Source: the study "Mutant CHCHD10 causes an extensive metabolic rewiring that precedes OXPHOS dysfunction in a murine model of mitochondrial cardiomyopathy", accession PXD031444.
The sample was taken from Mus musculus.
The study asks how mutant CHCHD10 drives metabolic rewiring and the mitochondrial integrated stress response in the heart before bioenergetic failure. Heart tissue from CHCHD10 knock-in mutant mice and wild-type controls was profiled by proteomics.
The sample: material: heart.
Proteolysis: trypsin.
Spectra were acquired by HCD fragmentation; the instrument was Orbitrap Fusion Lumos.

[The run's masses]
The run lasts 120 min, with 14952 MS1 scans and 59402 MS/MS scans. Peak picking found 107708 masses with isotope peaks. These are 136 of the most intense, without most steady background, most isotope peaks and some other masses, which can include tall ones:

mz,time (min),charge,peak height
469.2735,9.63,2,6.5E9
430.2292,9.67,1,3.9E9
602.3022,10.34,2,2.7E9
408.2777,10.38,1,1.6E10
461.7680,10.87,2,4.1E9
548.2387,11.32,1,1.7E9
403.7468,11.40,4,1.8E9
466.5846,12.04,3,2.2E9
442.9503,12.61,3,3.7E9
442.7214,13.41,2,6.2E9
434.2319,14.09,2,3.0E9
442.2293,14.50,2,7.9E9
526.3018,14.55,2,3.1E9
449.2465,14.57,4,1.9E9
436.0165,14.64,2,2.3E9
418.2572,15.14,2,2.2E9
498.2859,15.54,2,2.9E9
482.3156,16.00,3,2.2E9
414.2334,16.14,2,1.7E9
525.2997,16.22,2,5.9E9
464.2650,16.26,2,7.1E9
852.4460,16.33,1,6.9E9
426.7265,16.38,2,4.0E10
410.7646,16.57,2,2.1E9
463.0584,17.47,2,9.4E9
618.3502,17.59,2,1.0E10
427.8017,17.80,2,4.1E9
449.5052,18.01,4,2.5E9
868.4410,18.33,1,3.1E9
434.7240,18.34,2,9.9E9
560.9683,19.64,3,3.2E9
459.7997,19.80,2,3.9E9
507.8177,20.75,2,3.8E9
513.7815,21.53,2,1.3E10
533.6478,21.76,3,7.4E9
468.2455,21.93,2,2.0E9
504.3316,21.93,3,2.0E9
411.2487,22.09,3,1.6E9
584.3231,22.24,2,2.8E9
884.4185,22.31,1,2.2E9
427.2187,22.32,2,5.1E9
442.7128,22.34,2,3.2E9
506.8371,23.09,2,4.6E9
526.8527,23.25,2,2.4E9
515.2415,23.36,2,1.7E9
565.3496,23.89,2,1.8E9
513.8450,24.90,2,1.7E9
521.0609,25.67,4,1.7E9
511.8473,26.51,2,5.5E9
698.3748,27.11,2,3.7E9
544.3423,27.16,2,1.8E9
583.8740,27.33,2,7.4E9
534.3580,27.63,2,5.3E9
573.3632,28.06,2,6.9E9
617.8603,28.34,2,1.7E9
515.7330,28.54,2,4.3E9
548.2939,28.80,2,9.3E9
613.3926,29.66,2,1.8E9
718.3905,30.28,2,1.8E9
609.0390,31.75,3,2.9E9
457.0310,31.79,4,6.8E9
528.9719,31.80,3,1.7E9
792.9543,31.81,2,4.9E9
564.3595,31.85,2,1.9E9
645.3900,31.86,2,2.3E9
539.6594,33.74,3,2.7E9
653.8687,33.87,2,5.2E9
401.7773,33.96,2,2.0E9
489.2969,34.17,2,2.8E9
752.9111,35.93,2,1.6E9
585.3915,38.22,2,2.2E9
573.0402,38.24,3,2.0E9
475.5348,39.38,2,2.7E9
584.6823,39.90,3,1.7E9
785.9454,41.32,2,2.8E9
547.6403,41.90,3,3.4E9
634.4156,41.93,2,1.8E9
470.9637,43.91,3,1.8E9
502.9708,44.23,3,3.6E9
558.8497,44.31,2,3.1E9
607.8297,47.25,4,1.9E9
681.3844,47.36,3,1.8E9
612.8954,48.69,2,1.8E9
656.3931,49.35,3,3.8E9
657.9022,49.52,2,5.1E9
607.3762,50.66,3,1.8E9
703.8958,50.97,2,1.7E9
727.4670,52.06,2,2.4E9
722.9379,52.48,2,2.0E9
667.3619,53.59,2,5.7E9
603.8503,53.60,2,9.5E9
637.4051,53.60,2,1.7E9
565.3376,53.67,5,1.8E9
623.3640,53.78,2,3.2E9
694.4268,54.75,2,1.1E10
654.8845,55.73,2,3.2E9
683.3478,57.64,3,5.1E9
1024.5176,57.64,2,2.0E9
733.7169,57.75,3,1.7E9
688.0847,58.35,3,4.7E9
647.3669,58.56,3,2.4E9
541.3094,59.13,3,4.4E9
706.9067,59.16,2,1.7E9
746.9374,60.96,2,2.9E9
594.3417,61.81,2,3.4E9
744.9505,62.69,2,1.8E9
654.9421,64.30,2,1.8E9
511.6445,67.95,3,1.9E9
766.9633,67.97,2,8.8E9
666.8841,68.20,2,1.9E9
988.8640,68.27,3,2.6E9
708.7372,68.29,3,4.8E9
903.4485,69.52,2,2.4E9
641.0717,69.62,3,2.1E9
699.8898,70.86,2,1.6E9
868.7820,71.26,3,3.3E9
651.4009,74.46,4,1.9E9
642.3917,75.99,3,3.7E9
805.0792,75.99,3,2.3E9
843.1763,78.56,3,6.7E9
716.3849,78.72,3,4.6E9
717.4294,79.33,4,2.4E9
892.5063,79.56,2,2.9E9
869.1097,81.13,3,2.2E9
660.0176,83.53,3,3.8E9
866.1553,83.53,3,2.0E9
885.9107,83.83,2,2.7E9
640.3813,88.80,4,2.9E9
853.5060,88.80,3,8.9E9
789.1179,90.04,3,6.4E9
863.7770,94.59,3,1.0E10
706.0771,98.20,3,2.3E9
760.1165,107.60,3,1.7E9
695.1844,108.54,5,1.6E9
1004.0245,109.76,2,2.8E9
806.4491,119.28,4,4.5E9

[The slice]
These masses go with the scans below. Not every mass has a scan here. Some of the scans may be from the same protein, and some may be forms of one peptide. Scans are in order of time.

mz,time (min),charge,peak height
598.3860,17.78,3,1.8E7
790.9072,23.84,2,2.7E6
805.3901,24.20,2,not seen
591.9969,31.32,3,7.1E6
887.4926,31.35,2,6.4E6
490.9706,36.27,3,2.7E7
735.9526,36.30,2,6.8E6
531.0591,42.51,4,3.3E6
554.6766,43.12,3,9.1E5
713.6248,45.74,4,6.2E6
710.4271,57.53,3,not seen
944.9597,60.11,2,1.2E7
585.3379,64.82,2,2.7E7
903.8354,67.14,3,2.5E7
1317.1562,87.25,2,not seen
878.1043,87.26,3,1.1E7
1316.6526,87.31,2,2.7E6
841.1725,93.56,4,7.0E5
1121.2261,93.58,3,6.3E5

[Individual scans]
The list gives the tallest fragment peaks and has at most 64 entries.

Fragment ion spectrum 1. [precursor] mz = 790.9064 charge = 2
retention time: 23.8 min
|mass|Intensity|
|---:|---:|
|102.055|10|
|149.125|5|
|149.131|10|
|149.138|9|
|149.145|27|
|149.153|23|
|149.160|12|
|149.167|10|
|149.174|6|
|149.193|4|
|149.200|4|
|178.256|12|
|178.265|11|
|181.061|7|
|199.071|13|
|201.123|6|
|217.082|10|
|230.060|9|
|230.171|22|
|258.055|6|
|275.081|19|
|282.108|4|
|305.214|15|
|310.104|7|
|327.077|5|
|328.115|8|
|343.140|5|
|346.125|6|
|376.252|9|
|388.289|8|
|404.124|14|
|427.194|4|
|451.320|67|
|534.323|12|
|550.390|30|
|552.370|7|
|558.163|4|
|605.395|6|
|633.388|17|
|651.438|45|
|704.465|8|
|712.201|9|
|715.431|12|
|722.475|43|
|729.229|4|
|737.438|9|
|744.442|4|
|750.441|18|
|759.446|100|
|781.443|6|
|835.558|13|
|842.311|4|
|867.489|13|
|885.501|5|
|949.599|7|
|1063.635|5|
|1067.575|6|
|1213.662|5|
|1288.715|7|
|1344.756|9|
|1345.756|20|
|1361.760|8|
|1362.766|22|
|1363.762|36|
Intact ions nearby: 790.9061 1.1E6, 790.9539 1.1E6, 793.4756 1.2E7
Explained peaks: y1 (451.32), y2 (550.39), y3 (651.44), y4 (722.48), y5 (835.56), y6 (949.60), y8 (1063.64), b2 (275.08), b3 (404.12), y4-H2O (704.47), y10-H2O (1288.72), b2-NH3 (258.06), b5-NH3 (558.16), b7-NH3 (729.23), b8-NH3 (842.31), NGGN internal (343.14), E immonium (102.06), intact tag (305.21)
Assignment: C(cam)NENGGNLATVK(tmtpro)
Confidence in the match: 99%
Next best: none found
From: Complement component C1q receptor (Cd93, O89103)

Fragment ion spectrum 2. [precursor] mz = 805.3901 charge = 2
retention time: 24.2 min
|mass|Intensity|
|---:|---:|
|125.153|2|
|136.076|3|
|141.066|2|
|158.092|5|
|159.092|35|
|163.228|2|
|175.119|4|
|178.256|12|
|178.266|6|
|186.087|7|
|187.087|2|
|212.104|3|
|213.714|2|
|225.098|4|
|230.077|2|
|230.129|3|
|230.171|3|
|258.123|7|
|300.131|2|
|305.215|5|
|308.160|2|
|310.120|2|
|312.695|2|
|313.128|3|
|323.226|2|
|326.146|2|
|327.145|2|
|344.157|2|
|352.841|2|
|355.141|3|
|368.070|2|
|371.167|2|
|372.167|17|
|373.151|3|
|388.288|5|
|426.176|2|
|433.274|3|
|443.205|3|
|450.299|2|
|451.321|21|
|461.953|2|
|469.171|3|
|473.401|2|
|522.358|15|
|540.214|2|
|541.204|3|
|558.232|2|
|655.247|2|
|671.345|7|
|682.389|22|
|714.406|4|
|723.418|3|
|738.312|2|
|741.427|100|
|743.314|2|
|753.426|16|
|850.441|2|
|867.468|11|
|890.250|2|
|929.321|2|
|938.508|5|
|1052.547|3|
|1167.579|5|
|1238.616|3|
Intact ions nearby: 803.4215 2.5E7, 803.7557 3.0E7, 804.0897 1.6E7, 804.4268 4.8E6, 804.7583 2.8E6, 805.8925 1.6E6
Explained peaks: y1 (451.32), y2 (522.36), y3 (682.39), y4 (753.43), y5 (867.47), y6 (938.51), y7 (1052.55), y8 (1167.58), y9 (1238.62), b2 (186.09), b3 (372.17), b4 (443.21), b5 (558.23), b7 (743.31), y5-NH3 (850.44), b3-NH3 (355.14), b4-NH3 (426.18), b5-NH3 (541.20), b6-NH3 (655.25), a2 (158.09), DN internal (230.08), AW-CO internal (230.13), AW internal (258.12), NAN internal (300.13), NANA internal (371.17), WAD internal (373.15), W immonium (159.09), intact tag (305.22)
Assignment: NAWADNANAC(cam)AK(tmtpro)
Confidence in the match: 99%
Next best: none found
From: Phosphatidylinositol-3-phosphatase SAC1 (Sacm1l, Q9EP69)

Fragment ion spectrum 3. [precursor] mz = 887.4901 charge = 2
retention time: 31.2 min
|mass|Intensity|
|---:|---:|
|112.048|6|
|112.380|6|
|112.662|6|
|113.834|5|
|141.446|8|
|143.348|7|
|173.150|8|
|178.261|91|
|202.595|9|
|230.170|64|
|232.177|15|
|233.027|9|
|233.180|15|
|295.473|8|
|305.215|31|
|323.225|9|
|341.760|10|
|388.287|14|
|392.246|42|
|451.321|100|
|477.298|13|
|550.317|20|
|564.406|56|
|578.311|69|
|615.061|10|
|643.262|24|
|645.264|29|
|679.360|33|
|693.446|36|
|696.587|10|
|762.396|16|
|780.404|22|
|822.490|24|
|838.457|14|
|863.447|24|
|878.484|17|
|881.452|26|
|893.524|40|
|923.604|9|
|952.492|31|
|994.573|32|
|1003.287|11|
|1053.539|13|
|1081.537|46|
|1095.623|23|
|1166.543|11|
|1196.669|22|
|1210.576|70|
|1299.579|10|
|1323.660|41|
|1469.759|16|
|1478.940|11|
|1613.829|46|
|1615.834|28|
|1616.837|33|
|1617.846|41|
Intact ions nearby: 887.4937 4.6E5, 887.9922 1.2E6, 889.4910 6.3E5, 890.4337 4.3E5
Explained peaks: y1 (451.32), y2 (564.41), y3 (693.45), y4 (822.49), y5 (893.52), y6 (994.57), y7 (1095.62), y8 (1196.67), b1 (392.25), b3 (578.31), b4 (679.36), b5 (780.40), b6 (881.45), b7 (952.49), b8 (1081.54), b9 (1210.58), b10 (1323.66), b5-H2O (762.40), b6-H2O (863.45), a3 (550.32), a8 (1053.54), precursor-H2O²⁺ (878.48), intact tag (305.22)
Assignment: (tmtpro)-SGETTTAEEIK(tmtpro)
Confidence in the match: 99%
Next best: none found
From: Medium-chain acyl-CoA ligase ACSF2, mitochondrial (Acsf2, Q8VCW8)

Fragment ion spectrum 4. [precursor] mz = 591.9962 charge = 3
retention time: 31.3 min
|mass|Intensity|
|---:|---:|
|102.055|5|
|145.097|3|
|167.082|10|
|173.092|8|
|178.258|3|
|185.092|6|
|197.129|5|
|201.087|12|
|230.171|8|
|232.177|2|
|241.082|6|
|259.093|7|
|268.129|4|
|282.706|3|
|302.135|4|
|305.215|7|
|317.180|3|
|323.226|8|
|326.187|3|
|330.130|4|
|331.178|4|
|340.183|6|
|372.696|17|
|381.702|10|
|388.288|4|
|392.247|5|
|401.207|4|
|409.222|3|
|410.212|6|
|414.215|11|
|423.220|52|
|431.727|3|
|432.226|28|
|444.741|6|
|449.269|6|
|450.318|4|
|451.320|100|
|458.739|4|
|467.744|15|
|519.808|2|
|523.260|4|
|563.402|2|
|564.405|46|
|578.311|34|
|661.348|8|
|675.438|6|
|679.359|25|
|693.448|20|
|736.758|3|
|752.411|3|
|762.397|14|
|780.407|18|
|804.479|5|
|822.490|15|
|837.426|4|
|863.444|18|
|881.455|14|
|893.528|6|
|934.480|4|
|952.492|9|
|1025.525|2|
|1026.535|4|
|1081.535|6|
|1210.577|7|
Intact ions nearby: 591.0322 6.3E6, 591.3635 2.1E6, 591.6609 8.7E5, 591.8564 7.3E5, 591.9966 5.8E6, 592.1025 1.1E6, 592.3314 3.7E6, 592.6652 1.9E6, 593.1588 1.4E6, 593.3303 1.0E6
The same neutral mass as scan 3, at another charge and at about the same time. Recurring here: scan 3's b7, b8, b9, y1, y2, y3, y4 and y5.
Explained peaks: y1 (451.32), y2 (564.41), y2²⁺ (282.71), y3 (693.45), y4 (822.49), y5 (893.53), b1 (392.25), b2 (449.27), b3 (578.31), b4 (679.36), b5 (780.41), b6 (881.46), b7 (952.49), b8 (1081.54), b9 (1210.58), y3-H2O (675.44), y4-H2O (804.48), b4-H2O (661.35), b5-H2O (762.40), b6-H2O (863.44), b7-H2O (934.48), a5 (752.41), TA-CO internal (145.10), TA internal (173.09), AE internal (201.09), EE-H2O internal (241.08), EE internal (259.09), TAE internal (302.14), AEE internal (330.13), E immonium (102.06), intact tag (305.22)
Assignment: (tmtpro)-SGETTTAEEIK(tmtpro)
Confidence in the match: 99%
Next best: none found
From: Medium-chain acyl-CoA ligase ACSF2, mitochondrial (Acsf2, Q8VCW8)

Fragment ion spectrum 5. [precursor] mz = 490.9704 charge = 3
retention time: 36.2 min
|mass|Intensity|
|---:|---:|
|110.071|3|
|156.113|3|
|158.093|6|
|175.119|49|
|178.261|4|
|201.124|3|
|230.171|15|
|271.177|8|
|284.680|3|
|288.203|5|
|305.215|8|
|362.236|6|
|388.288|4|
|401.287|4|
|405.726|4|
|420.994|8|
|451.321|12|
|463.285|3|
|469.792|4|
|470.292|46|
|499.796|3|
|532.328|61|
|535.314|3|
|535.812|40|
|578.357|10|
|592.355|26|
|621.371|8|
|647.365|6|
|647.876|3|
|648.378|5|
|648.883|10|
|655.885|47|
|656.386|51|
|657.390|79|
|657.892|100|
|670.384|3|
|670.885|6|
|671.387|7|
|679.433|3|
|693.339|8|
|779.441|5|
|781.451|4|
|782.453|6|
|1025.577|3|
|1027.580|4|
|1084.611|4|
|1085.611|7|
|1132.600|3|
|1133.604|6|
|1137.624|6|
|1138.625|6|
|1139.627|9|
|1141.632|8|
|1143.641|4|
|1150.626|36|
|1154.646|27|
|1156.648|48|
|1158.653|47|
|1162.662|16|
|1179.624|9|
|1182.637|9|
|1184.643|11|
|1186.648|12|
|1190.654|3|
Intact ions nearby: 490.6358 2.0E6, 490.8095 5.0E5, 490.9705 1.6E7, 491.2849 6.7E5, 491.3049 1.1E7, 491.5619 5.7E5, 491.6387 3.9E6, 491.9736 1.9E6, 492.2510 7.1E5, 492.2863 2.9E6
Explained peaks: y1 (175.12), y2 (288.20), y3 (401.29), y4 (532.33), b3²⁺ (470.29), b4²⁺ (535.81), b5²⁺ (592.36), y1-NH3 (158.09), y2-NH3 (271.18), intact tag (305.22)
Assignment: (tmtpro)-SK(tmtpro)DMIIR
Confidence in the match: 98%
Next best: none found
From: Medium-chain acyl-CoA ligase ACSF2, mitochondrial (Acsf2, Q8VCW8)

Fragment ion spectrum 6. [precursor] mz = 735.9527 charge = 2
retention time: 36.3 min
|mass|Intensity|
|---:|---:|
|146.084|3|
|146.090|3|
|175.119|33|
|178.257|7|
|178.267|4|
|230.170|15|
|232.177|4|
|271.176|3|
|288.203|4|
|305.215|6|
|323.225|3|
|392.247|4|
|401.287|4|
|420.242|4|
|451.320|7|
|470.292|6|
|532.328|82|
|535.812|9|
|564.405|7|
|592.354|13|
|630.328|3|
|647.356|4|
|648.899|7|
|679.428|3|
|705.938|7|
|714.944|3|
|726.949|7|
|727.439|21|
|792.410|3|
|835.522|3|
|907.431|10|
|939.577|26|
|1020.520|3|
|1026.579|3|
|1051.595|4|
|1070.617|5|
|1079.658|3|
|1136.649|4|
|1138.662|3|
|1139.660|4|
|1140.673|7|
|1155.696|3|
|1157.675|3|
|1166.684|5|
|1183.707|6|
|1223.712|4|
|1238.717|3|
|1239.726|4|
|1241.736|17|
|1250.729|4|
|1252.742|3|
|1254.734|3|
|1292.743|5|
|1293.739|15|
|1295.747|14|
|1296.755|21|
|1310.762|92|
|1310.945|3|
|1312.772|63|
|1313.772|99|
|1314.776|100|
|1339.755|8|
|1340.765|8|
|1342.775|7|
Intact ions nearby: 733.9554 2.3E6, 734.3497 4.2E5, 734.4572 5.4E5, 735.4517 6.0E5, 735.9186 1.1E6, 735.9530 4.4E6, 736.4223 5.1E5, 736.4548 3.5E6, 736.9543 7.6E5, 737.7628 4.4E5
Same neutral mass as scan 5, in a different charge state and at about the same time. Shared peaks include scan 5's b4²⁺, b5²⁺, y1, y2, y3 and y4.
Explained peaks: y1 (175.12), y2 (288.20), y3 (401.29), y4 (532.33), y5 (647.36), y6 (1079.66), b1 (392.25), b3 (939.58), b4 (1070.62), b4²⁺ (535.81), b5 (1183.71), b5²⁺ (592.35), b6²⁺ (648.90), y2-NH3 (271.18), y5-NH3 (630.33), b5-NH3 (1166.68), precursor-H2O²⁺ (726.95), precursor-NH3²⁺ (727.44), intact tag (305.22)
Assignment: (tmtpro)-SK(tmtpro)DMIIR
Confidence in the match: 99%
Next best: none found
From: Medium-chain acyl-CoA ligase ACSF2, mitochondrial (Acsf2, Q8VCW8)
Probably mixed in: (tmtpro)-DSEGVDIK(tmtpro) [z=2] - y1 (451.32), y2 (564.41), y3 (679.43), b5 (792.41), y5 (835.52), b6 (907.43), b7 (1020.52), y7 (1051.60)

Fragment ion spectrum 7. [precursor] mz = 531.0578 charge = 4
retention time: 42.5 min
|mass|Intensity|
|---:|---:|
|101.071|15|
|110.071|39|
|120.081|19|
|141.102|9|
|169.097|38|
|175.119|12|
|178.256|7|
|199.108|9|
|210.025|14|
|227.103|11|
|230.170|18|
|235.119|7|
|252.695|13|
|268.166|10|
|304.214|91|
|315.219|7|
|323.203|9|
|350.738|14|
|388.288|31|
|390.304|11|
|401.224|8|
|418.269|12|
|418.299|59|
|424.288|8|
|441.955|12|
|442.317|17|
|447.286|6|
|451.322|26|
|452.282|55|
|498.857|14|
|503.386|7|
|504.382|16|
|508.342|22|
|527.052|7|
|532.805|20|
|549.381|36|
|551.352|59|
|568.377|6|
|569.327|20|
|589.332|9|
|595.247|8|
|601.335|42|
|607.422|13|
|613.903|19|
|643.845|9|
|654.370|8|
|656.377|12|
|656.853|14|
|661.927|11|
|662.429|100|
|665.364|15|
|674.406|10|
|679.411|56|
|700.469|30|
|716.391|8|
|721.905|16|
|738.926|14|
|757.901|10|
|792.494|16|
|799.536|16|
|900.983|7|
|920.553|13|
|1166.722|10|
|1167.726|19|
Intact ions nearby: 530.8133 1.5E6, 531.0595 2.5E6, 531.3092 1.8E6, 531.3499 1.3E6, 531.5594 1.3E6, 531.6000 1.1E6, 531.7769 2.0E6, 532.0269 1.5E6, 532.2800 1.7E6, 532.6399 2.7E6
Explained peaks: y1 (175.12), y2 (607.42), y2²⁺ (304.21), y4²⁺ (418.27), y6²⁺ (532.81), y7²⁺ (601.34), y7³⁺ (401.22), y8²⁺ (665.36), y9²⁺ (721.91), b1 (452.28), b2 (551.35), b3 (679.41), b4 (792.49), b5 (920.55), b8²⁺ (643.85), b10²⁺ (757.90), y8-NH3²⁺ (656.85), a1 (424.29), Q immonium (101.07), H immonium (110.07), F immonium (120.08)
Assignment: (tmtpro)-FVQLQHNDIDK(tmtpro)R
Confidence in the match: 99%
Next best: none found
From: Cytoplasmic polyadenylation element-binding protein 3 (Cpeb3, Q7TN99)

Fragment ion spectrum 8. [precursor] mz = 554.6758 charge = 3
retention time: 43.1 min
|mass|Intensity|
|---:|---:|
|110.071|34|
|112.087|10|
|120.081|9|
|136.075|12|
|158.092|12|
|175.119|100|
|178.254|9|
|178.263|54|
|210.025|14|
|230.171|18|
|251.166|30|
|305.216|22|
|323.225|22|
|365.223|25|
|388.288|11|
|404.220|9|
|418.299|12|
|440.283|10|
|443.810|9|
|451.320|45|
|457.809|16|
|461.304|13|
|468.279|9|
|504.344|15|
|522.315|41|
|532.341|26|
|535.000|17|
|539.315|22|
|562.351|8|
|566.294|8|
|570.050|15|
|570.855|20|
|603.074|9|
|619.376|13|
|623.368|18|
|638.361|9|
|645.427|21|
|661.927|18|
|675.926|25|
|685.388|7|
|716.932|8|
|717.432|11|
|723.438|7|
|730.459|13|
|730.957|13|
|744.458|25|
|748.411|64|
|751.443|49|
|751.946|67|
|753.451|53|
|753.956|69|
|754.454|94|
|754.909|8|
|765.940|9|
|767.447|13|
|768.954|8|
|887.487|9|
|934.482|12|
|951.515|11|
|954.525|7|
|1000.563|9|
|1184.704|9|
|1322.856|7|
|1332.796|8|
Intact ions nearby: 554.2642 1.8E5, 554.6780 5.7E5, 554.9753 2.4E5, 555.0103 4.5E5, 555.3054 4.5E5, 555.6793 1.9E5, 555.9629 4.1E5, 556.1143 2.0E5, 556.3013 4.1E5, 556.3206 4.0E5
Explained peaks: y1 (175.12), y4 (522.32), y6 (748.41), b2 (461.30), b3 (532.34), b4 (645.43), b6²⁺ (457.81), b8²⁺ (570.86), b10²⁺ (675.93), b11²⁺ (744.46), y1-NH3 (158.09), y7-NH3 (887.49), y8-NH3 (1000.56), a3 (504.34), H immonium (110.07), R-NH3 immonium (112.09), intact tag (305.22)
Assignment: (tmtpro)-GVALLRPEPLHR
Confidence in the match: 99%
Next best: none found
From: Phosphatidylserine lipase ABHD16A (Abhd16a, Q9Z1Q2)

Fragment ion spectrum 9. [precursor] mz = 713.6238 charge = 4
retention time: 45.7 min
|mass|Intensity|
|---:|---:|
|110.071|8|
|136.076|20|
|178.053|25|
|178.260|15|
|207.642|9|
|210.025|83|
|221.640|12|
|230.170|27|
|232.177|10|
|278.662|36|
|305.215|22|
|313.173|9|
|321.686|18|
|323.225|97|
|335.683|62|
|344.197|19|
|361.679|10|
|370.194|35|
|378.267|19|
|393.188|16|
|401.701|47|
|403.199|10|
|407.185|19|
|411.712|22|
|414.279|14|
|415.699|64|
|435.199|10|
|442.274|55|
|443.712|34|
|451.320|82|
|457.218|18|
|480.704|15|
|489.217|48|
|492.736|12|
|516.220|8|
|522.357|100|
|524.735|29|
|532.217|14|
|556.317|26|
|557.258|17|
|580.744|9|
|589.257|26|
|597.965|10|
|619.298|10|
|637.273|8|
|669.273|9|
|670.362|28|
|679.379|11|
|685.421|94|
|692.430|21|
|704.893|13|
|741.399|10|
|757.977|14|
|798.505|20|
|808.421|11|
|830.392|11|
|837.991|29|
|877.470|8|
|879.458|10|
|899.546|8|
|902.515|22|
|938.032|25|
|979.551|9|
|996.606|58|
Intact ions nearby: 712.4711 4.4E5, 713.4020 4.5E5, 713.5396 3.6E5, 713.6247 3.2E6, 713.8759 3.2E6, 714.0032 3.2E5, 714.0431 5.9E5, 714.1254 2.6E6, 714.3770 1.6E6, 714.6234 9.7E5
Explained peaks: -
Assignment: unidentified

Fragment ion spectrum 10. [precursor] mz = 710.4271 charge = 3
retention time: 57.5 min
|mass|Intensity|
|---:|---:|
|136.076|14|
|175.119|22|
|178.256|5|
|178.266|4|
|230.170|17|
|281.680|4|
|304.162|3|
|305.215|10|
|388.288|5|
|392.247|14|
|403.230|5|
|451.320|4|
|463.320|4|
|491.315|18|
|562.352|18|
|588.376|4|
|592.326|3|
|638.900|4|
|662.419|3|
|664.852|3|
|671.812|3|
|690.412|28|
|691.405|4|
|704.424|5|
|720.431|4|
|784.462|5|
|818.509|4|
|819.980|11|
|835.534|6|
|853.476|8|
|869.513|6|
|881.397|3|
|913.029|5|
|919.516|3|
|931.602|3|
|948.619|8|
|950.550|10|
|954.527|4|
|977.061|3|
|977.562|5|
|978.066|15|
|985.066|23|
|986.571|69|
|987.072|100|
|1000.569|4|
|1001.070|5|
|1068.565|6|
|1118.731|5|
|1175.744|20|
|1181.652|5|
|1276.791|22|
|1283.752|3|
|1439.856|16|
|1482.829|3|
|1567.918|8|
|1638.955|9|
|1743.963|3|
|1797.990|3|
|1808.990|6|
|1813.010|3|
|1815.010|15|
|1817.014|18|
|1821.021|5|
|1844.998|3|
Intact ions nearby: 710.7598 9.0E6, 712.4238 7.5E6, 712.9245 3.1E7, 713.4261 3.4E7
Explained peaks: y1 (175.12), y2 (304.16), y3 (403.23), y4 (835.53), y5 (948.62), y7 (1118.73), y8 (1175.74), y8²⁺ (588.38), y9 (1276.79), y9²⁺ (638.90), y10 (1439.86), y10²⁺ (720.43), y11 (1567.92), y11²⁺ (784.46), y12 (1638.96), y12²⁺ (819.98), y13²⁺ (869.51), b1 (392.25), b2 (491.32), b3 (562.35), b4 (690.41), b5 (853.48), b6 (954.53), b8 (1068.57), b9 (1181.65), y4-NH3 (818.51), a2 (463.32), a4 (662.42), precursor-H2O³⁺ (704.42), Y immonium (136.08), intact tag (305.22)
Assignment: (tmtpro)-SVAQYTGGIIK(tmtpro)VER
Confidence in the match: 99%
Next best: none found
From: Mitochondrial-processing peptidase subunit alpha (Pmpca, Q9DC61)

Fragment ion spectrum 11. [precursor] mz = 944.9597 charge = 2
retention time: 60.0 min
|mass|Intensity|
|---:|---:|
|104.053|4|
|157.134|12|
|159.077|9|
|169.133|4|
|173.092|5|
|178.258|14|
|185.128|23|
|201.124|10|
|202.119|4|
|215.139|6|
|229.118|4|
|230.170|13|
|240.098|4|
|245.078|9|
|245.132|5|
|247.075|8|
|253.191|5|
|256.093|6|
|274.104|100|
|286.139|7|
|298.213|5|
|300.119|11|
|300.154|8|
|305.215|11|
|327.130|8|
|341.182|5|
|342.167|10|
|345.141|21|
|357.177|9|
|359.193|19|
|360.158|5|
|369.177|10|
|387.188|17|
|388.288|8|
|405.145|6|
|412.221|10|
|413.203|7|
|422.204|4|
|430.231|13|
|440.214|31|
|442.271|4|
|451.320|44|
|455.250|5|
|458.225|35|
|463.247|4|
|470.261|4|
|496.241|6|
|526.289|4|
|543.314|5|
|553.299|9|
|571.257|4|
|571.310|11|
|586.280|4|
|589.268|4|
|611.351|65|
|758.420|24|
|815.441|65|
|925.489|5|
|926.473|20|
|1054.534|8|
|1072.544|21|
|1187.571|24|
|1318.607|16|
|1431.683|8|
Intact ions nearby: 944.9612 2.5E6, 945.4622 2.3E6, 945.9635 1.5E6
Explained peaks: y1 (451.32), y2 (611.35), y3 (758.42), y4 (815.44), y6 (1072.54), y7 (1187.57), y8 (1318.61), y9 (1431.68), b2 (159.08), b3 (274.10), b4 (387.19), b5 (458.23), b6 (571.31), y5-NH3 (926.47), y6-H2O (1054.53), b3-H2O (256.09), b4-H2O (369.18), b5-H2O (440.21), b6-H2O (553.30), a4 (359.19), a5 (430.23), a6 (543.31), IA-CO internal (157.13), IA internal (185.13), DI-CO internal (201.12), DI internal (229.12), DE internal (245.08), LM internal (245.13), MD internal (247.08), GDI internal (286.14), IAL internal (298.21), DIA internal (300.15), GDIA internal (357.18), LMD internal (360.16), M immonium (104.05), intact tag (305.22)
Assignment: TGDIALMDEQGFC(cam)K(tmtpro)
Confidence in the match: 99%
Next best: none found
From: Medium-chain acyl-CoA ligase ACSF2, mitochondrial (Acsf2, Q8VCW8)

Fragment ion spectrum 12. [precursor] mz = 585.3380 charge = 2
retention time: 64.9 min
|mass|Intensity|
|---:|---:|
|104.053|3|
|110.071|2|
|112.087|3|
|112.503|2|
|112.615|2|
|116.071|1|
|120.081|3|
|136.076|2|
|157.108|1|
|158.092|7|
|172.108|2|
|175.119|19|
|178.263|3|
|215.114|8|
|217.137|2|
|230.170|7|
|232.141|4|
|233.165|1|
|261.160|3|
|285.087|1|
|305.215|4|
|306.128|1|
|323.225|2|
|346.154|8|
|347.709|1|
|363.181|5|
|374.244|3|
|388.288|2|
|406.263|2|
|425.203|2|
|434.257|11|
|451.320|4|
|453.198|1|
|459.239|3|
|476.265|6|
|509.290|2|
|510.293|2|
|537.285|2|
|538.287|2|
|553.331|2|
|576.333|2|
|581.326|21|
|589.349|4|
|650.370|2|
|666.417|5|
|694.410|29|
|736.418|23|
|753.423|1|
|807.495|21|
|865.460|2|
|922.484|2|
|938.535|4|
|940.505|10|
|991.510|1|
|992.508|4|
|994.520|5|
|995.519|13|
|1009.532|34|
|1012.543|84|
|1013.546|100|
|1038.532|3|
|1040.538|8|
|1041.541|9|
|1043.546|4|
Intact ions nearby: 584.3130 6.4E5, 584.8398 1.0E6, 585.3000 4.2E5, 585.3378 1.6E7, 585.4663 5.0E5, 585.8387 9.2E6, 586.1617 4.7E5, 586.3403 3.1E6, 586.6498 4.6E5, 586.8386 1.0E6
Explained peaks: y1 (175.12), y2 (232.14), y3 (363.18), y4 (476.27), y5 (589.35), y6 (736.42), b1 (434.26), b2 (581.33), b3 (694.41), b4 (807.50), b5 (938.54), y1-H2O (157.11), y1-NH3 (158.09), y2-NH3 (215.11), y3-NH3 (346.15), y4-NH3 (459.24), a1 (406.26), a2 (553.33), a3 (666.42), precursor-H2O²⁺ (576.33), FIL internal (374.24), M immonium (104.05), R-NH3 immonium (112.09), F immonium (120.08), intact tag (305.22)
Assignment: (tmtpro)-EFILMGR
Confidence in the match: 99%
Next best: none found
From: Mitochondrial-processing peptidase subunit alpha (Pmpca, Q9DC61)

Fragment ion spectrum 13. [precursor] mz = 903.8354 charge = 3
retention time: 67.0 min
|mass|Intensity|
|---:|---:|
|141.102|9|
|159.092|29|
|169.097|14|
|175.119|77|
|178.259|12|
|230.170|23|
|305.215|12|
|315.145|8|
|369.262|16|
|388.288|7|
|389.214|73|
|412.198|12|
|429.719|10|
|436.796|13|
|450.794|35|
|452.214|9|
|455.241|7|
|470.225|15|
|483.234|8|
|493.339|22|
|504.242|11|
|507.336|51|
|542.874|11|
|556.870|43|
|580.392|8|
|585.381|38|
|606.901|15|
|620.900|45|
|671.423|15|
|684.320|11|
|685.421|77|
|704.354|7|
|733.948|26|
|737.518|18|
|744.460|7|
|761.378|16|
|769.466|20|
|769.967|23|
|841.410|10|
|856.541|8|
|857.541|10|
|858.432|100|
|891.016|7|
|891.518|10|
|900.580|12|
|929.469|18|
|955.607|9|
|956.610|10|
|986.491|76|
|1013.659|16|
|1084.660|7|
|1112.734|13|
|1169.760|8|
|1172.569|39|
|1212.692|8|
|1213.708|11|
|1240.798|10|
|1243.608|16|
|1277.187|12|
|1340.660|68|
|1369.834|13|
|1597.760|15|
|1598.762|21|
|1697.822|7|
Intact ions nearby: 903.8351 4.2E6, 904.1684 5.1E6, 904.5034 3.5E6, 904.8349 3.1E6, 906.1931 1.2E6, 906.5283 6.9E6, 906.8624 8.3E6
Explained peaks: y1 (175.12), y3 (389.21), y4 (504.24), y6 (704.35), y7 (761.38), y8 (858.43), y8²⁺ (429.72), y9 (929.47), y10 (986.49), y11 (1172.57), y12 (1243.61), y13 (1340.66), y16 (1597.76), b1 (737.52), b1²⁺ (369.26), b2 (900.58), b2²⁺ (450.79), b3 (1013.66), b3²⁺ (507.34), b4 (1112.73), b4²⁺ (556.87), b5 (1169.76), b5²⁺ (585.38), b6 (1240.80), b6²⁺ (620.90), b7 (1369.83), b7²⁺ (685.42), b8²⁺ (733.95), b9²⁺ (769.47), b11²⁺ (891.02), y8-NH3 (841.41), PA-CO internal (141.10), PA internal (169.10), AWG internal (315.15), PAWG internal (412.20), PGTVD internal (470.23), PAWGA internal (483.23), W immonium (159.09), intact tag (305.22), b9²⁺ M+1 (769.97), b11²⁺ M+1 (891.52), y16 M+1 (1598.76)
Assignment: (tmtpro)-K(tmtpro)YLVGAEPAWGAPGTVDVDR
Confidence in the match: 99%
Next best: none found
From: Mitochondrial-processing peptidase subunit alpha (Pmpca, Q9DC61)

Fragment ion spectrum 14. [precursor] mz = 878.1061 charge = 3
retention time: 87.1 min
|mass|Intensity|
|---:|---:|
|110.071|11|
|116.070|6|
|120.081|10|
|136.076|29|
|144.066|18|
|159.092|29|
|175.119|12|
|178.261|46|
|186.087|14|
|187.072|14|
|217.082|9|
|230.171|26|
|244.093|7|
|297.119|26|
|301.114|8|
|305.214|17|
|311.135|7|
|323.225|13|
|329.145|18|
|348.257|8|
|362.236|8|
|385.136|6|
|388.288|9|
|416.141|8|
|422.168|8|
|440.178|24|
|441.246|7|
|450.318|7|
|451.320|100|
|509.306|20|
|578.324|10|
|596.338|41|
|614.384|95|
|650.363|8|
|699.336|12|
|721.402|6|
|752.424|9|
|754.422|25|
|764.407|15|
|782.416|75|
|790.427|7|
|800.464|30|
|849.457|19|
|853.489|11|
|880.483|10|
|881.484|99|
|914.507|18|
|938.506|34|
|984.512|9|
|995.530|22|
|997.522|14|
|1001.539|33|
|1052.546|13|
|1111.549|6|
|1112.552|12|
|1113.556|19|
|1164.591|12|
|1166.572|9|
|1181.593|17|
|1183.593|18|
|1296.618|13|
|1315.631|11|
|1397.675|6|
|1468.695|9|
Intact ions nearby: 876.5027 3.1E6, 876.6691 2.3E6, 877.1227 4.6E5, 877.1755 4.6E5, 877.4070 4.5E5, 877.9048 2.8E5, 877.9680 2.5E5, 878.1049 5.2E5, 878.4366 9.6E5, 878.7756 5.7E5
Explained peaks: y1 (451.32), y2 (614.38), y3 (800.46), y4 (914.51), y5 (1001.54), y6 (1164.59), b1 (362.24), b2 (509.31), b3 (596.34), b4 (782.42), b5 (881.48), b6 (938.51), b7 (995.53), b8 (1052.55), b9 (1181.59), b10 (1296.62), b11 (1397.68), b12 (1468.70), y5-NH3 (984.51), b3-H2O (578.32), b4-H2O (764.41), a4 (754.42), a5 (853.49), GE internal (187.07), DT internal (217.08), GGE internal (244.09), GGGE internal (301.11), F immonium (120.08), Y immonium (136.08), W immonium (159.09), intact tag (305.21)
Assignment: (tmtpro)-GFSWVGGGEDTAYSNWYK(tmtpro)
Confidence in the match: 99%
Next best: none found
From: Complement component C1q receptor (Cd93, O89103)

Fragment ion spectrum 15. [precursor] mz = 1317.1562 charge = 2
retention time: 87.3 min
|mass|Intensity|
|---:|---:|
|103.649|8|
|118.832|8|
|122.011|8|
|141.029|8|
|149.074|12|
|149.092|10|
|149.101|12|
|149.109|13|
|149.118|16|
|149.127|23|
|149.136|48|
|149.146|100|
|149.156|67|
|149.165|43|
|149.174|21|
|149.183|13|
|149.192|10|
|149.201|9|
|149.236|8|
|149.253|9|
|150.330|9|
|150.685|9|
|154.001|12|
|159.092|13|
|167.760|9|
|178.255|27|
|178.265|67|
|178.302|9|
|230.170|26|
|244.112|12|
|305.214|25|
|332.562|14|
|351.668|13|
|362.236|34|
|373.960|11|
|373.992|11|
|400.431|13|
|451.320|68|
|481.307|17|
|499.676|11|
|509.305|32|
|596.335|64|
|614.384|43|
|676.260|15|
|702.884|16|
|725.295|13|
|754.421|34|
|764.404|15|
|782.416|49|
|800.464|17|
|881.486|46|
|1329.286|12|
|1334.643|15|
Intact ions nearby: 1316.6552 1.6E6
Explained peaks: y1 (451.32), y2 (614.38), y3 (800.46), b1 (362.24), b2 (509.31), b3 (596.34), b4 (782.42), b5 (881.49), b4-H2O (764.40), a2 (481.31), a4 (754.42), W immonium (159.09), intact tag (305.21)
Assignment: (tmtpro)-GFSWVGGGEDTAYSNWYK(tmtpro) isolated at M+1
Confidence in the match: 90%
Next best: none found
From: Complement component C1q receptor (Cd93, O89103)

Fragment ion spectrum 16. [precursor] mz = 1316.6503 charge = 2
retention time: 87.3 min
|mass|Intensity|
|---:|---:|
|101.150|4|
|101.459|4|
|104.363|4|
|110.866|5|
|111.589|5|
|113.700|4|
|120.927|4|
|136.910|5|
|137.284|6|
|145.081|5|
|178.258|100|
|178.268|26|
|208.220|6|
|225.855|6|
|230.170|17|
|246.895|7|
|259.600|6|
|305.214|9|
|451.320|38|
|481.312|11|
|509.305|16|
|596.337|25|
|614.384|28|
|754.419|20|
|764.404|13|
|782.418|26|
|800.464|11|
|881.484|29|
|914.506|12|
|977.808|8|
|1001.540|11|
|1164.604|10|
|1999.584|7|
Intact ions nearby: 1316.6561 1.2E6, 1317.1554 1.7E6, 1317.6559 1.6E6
Same neutral mass as scan 14, at another charge and at about the same time. Recurring here: scan 14's b4, b5, y1, y2, y3, y4, y5 and y6.
Explained peaks: y1 (451.32), y2 (614.38), y3 (800.46), y4 (914.51), y5 (1001.54), y6 (1164.60), b2 (509.31), b3 (596.34), b4 (782.42), b5 (881.48), b4-H2O (764.40), a2 (481.31), a4 (754.42), intact tag (305.21)
Assignment: (tmtpro)-GFSWVGGGEDTAYSNWYK(tmtpro)
Confidence in the match: 99%
Next best: none found
From: Complement component C1q receptor (Cd93, O89103)

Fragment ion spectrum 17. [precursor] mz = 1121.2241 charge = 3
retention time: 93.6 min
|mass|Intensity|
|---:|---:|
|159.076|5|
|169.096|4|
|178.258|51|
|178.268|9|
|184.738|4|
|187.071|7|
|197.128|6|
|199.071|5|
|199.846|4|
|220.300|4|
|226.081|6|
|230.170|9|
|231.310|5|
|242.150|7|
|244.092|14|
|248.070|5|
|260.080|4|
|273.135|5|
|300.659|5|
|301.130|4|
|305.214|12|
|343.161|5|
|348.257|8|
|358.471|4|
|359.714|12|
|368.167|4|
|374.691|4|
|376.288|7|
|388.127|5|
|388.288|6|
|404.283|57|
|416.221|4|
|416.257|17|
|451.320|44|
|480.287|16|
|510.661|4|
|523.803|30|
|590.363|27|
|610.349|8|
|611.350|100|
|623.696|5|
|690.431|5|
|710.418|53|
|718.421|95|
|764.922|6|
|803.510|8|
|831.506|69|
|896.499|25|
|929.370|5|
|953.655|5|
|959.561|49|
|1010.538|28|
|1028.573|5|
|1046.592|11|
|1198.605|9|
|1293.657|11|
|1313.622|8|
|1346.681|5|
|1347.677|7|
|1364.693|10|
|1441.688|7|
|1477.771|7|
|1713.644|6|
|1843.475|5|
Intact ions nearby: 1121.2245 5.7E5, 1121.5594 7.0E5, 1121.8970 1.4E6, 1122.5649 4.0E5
Explained peaks: y1 (451.32), y2 (611.35), y3 (710.42), y4 (896.50), y5 (1010.54), y7 (1198.61), y8 (1313.62), y9 (1441.69), b1 (404.28), b2 (590.36), b3 (718.42), b4 (831.51), b5 (959.56), b6 (1046.59), b8 (1293.66), b9 (1364.69), b10 (1477.77), b9-H2O (1346.68), b9-NH3 (1347.68), a1 (376.29), a3 (690.43), a4 (803.51), SA internal (159.08), GE internal (187.07), QI internal (242.15), QD internal (244.09), SC(cam) internal (248.07), NW-CO internal (273.14), NW internal (301.13), VQD internal (343.16), intact tag (305.21)
Assignment: (tmtpro)-VWQIQSC(cam)SALTGEGVQDGMNWVC(cam)K(tmtpro)
Confidence in the match: 99%
Next best: none found
From: ADP-ribosylation factor-like protein 3 (Arl3, Q9WUL7)

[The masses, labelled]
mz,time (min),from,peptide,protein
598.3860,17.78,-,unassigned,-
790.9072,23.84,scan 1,C(cam)NENGGNLATVK(tmtpro),Cd93
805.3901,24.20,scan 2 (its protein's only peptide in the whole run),NAWADNANAC(cam)AK(tmtpro),Sacm1l (rests on one peptide)
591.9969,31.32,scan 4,(tmtpro)-SGETTTAEEIK(tmtpro),Acsf2
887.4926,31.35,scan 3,(tmtpro)-SGETTTAEEIK(tmtpro),Acsf2
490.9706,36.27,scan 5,(tmtpro)-SK(tmtpro)DMIIR,Acsf2
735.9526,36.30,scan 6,(tmtpro)-SK(tmtpro)DMIIR,Acsf2
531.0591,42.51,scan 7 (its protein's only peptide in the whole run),(tmtpro)-FVQLQHNDIDK(tmtpro)R,Cpeb3 (rests on one peptide)
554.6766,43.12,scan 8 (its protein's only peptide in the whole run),(tmtpro)-GVALLRPEPLHR,Abhd16a (rests on one peptide)
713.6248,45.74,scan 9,unassigned,-
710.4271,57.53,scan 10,(tmtpro)-SVAQYTGGIIK(tmtpro)VER,Pmpca
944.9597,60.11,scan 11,TGDIALMDEQGFC(cam)K(tmtpro),Acsf2
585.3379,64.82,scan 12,(tmtpro)-EFILMGR,Pmpca
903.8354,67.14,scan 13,(tmtpro)-K(tmtpro)YLVGAEPAWGAPGTVDVDR,Pmpca
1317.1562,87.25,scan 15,(tmtpro)-GFSWVGGGEDTAYSNWYK(tmtpro) isolated at M+1,Cd93
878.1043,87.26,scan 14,(tmtpro)-GFSWVGGGEDTAYSNWYK(tmtpro),Cd93
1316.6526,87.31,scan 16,(tmtpro)-GFSWVGGGEDTAYSNWYK(tmtpro),Cd93
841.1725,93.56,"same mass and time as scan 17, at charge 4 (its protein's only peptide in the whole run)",(tmtpro)-VWQIQSC(cam)SALTGEGVQDGMNWVC(cam)K(tmtpro),Arl3 (rests on one peptide)
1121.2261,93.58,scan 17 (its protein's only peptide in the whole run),(tmtpro)-VWQIQSC(cam)SALTGEGVQDGMNWVC(cam)K(tmtpro),Arl3 (rests on one peptide)

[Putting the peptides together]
- Scans 1, 14, 15 and 16: 2 peptides of Complement component C1q receptor (Cd93, O89103). These scans cover residues 52-63 and 112-129 of its 644 residues.
- Scans 3, 4, 5, 6 and 11: 3 peptides of Medium-chain acyl-CoA ligase ACSF2, mitochondrial (Acsf2, Q8VCW8). These scans cover residues 491-504, 509-515 and 560-570 of its 615 residues.
- Scans 10, 12 and 13: 3 peptides of Mitochondrial-processing peptidase subunit alpha (Pmpca, Q9DC61). These scans cover residues 268-301 and 410-416 of its 524 residues.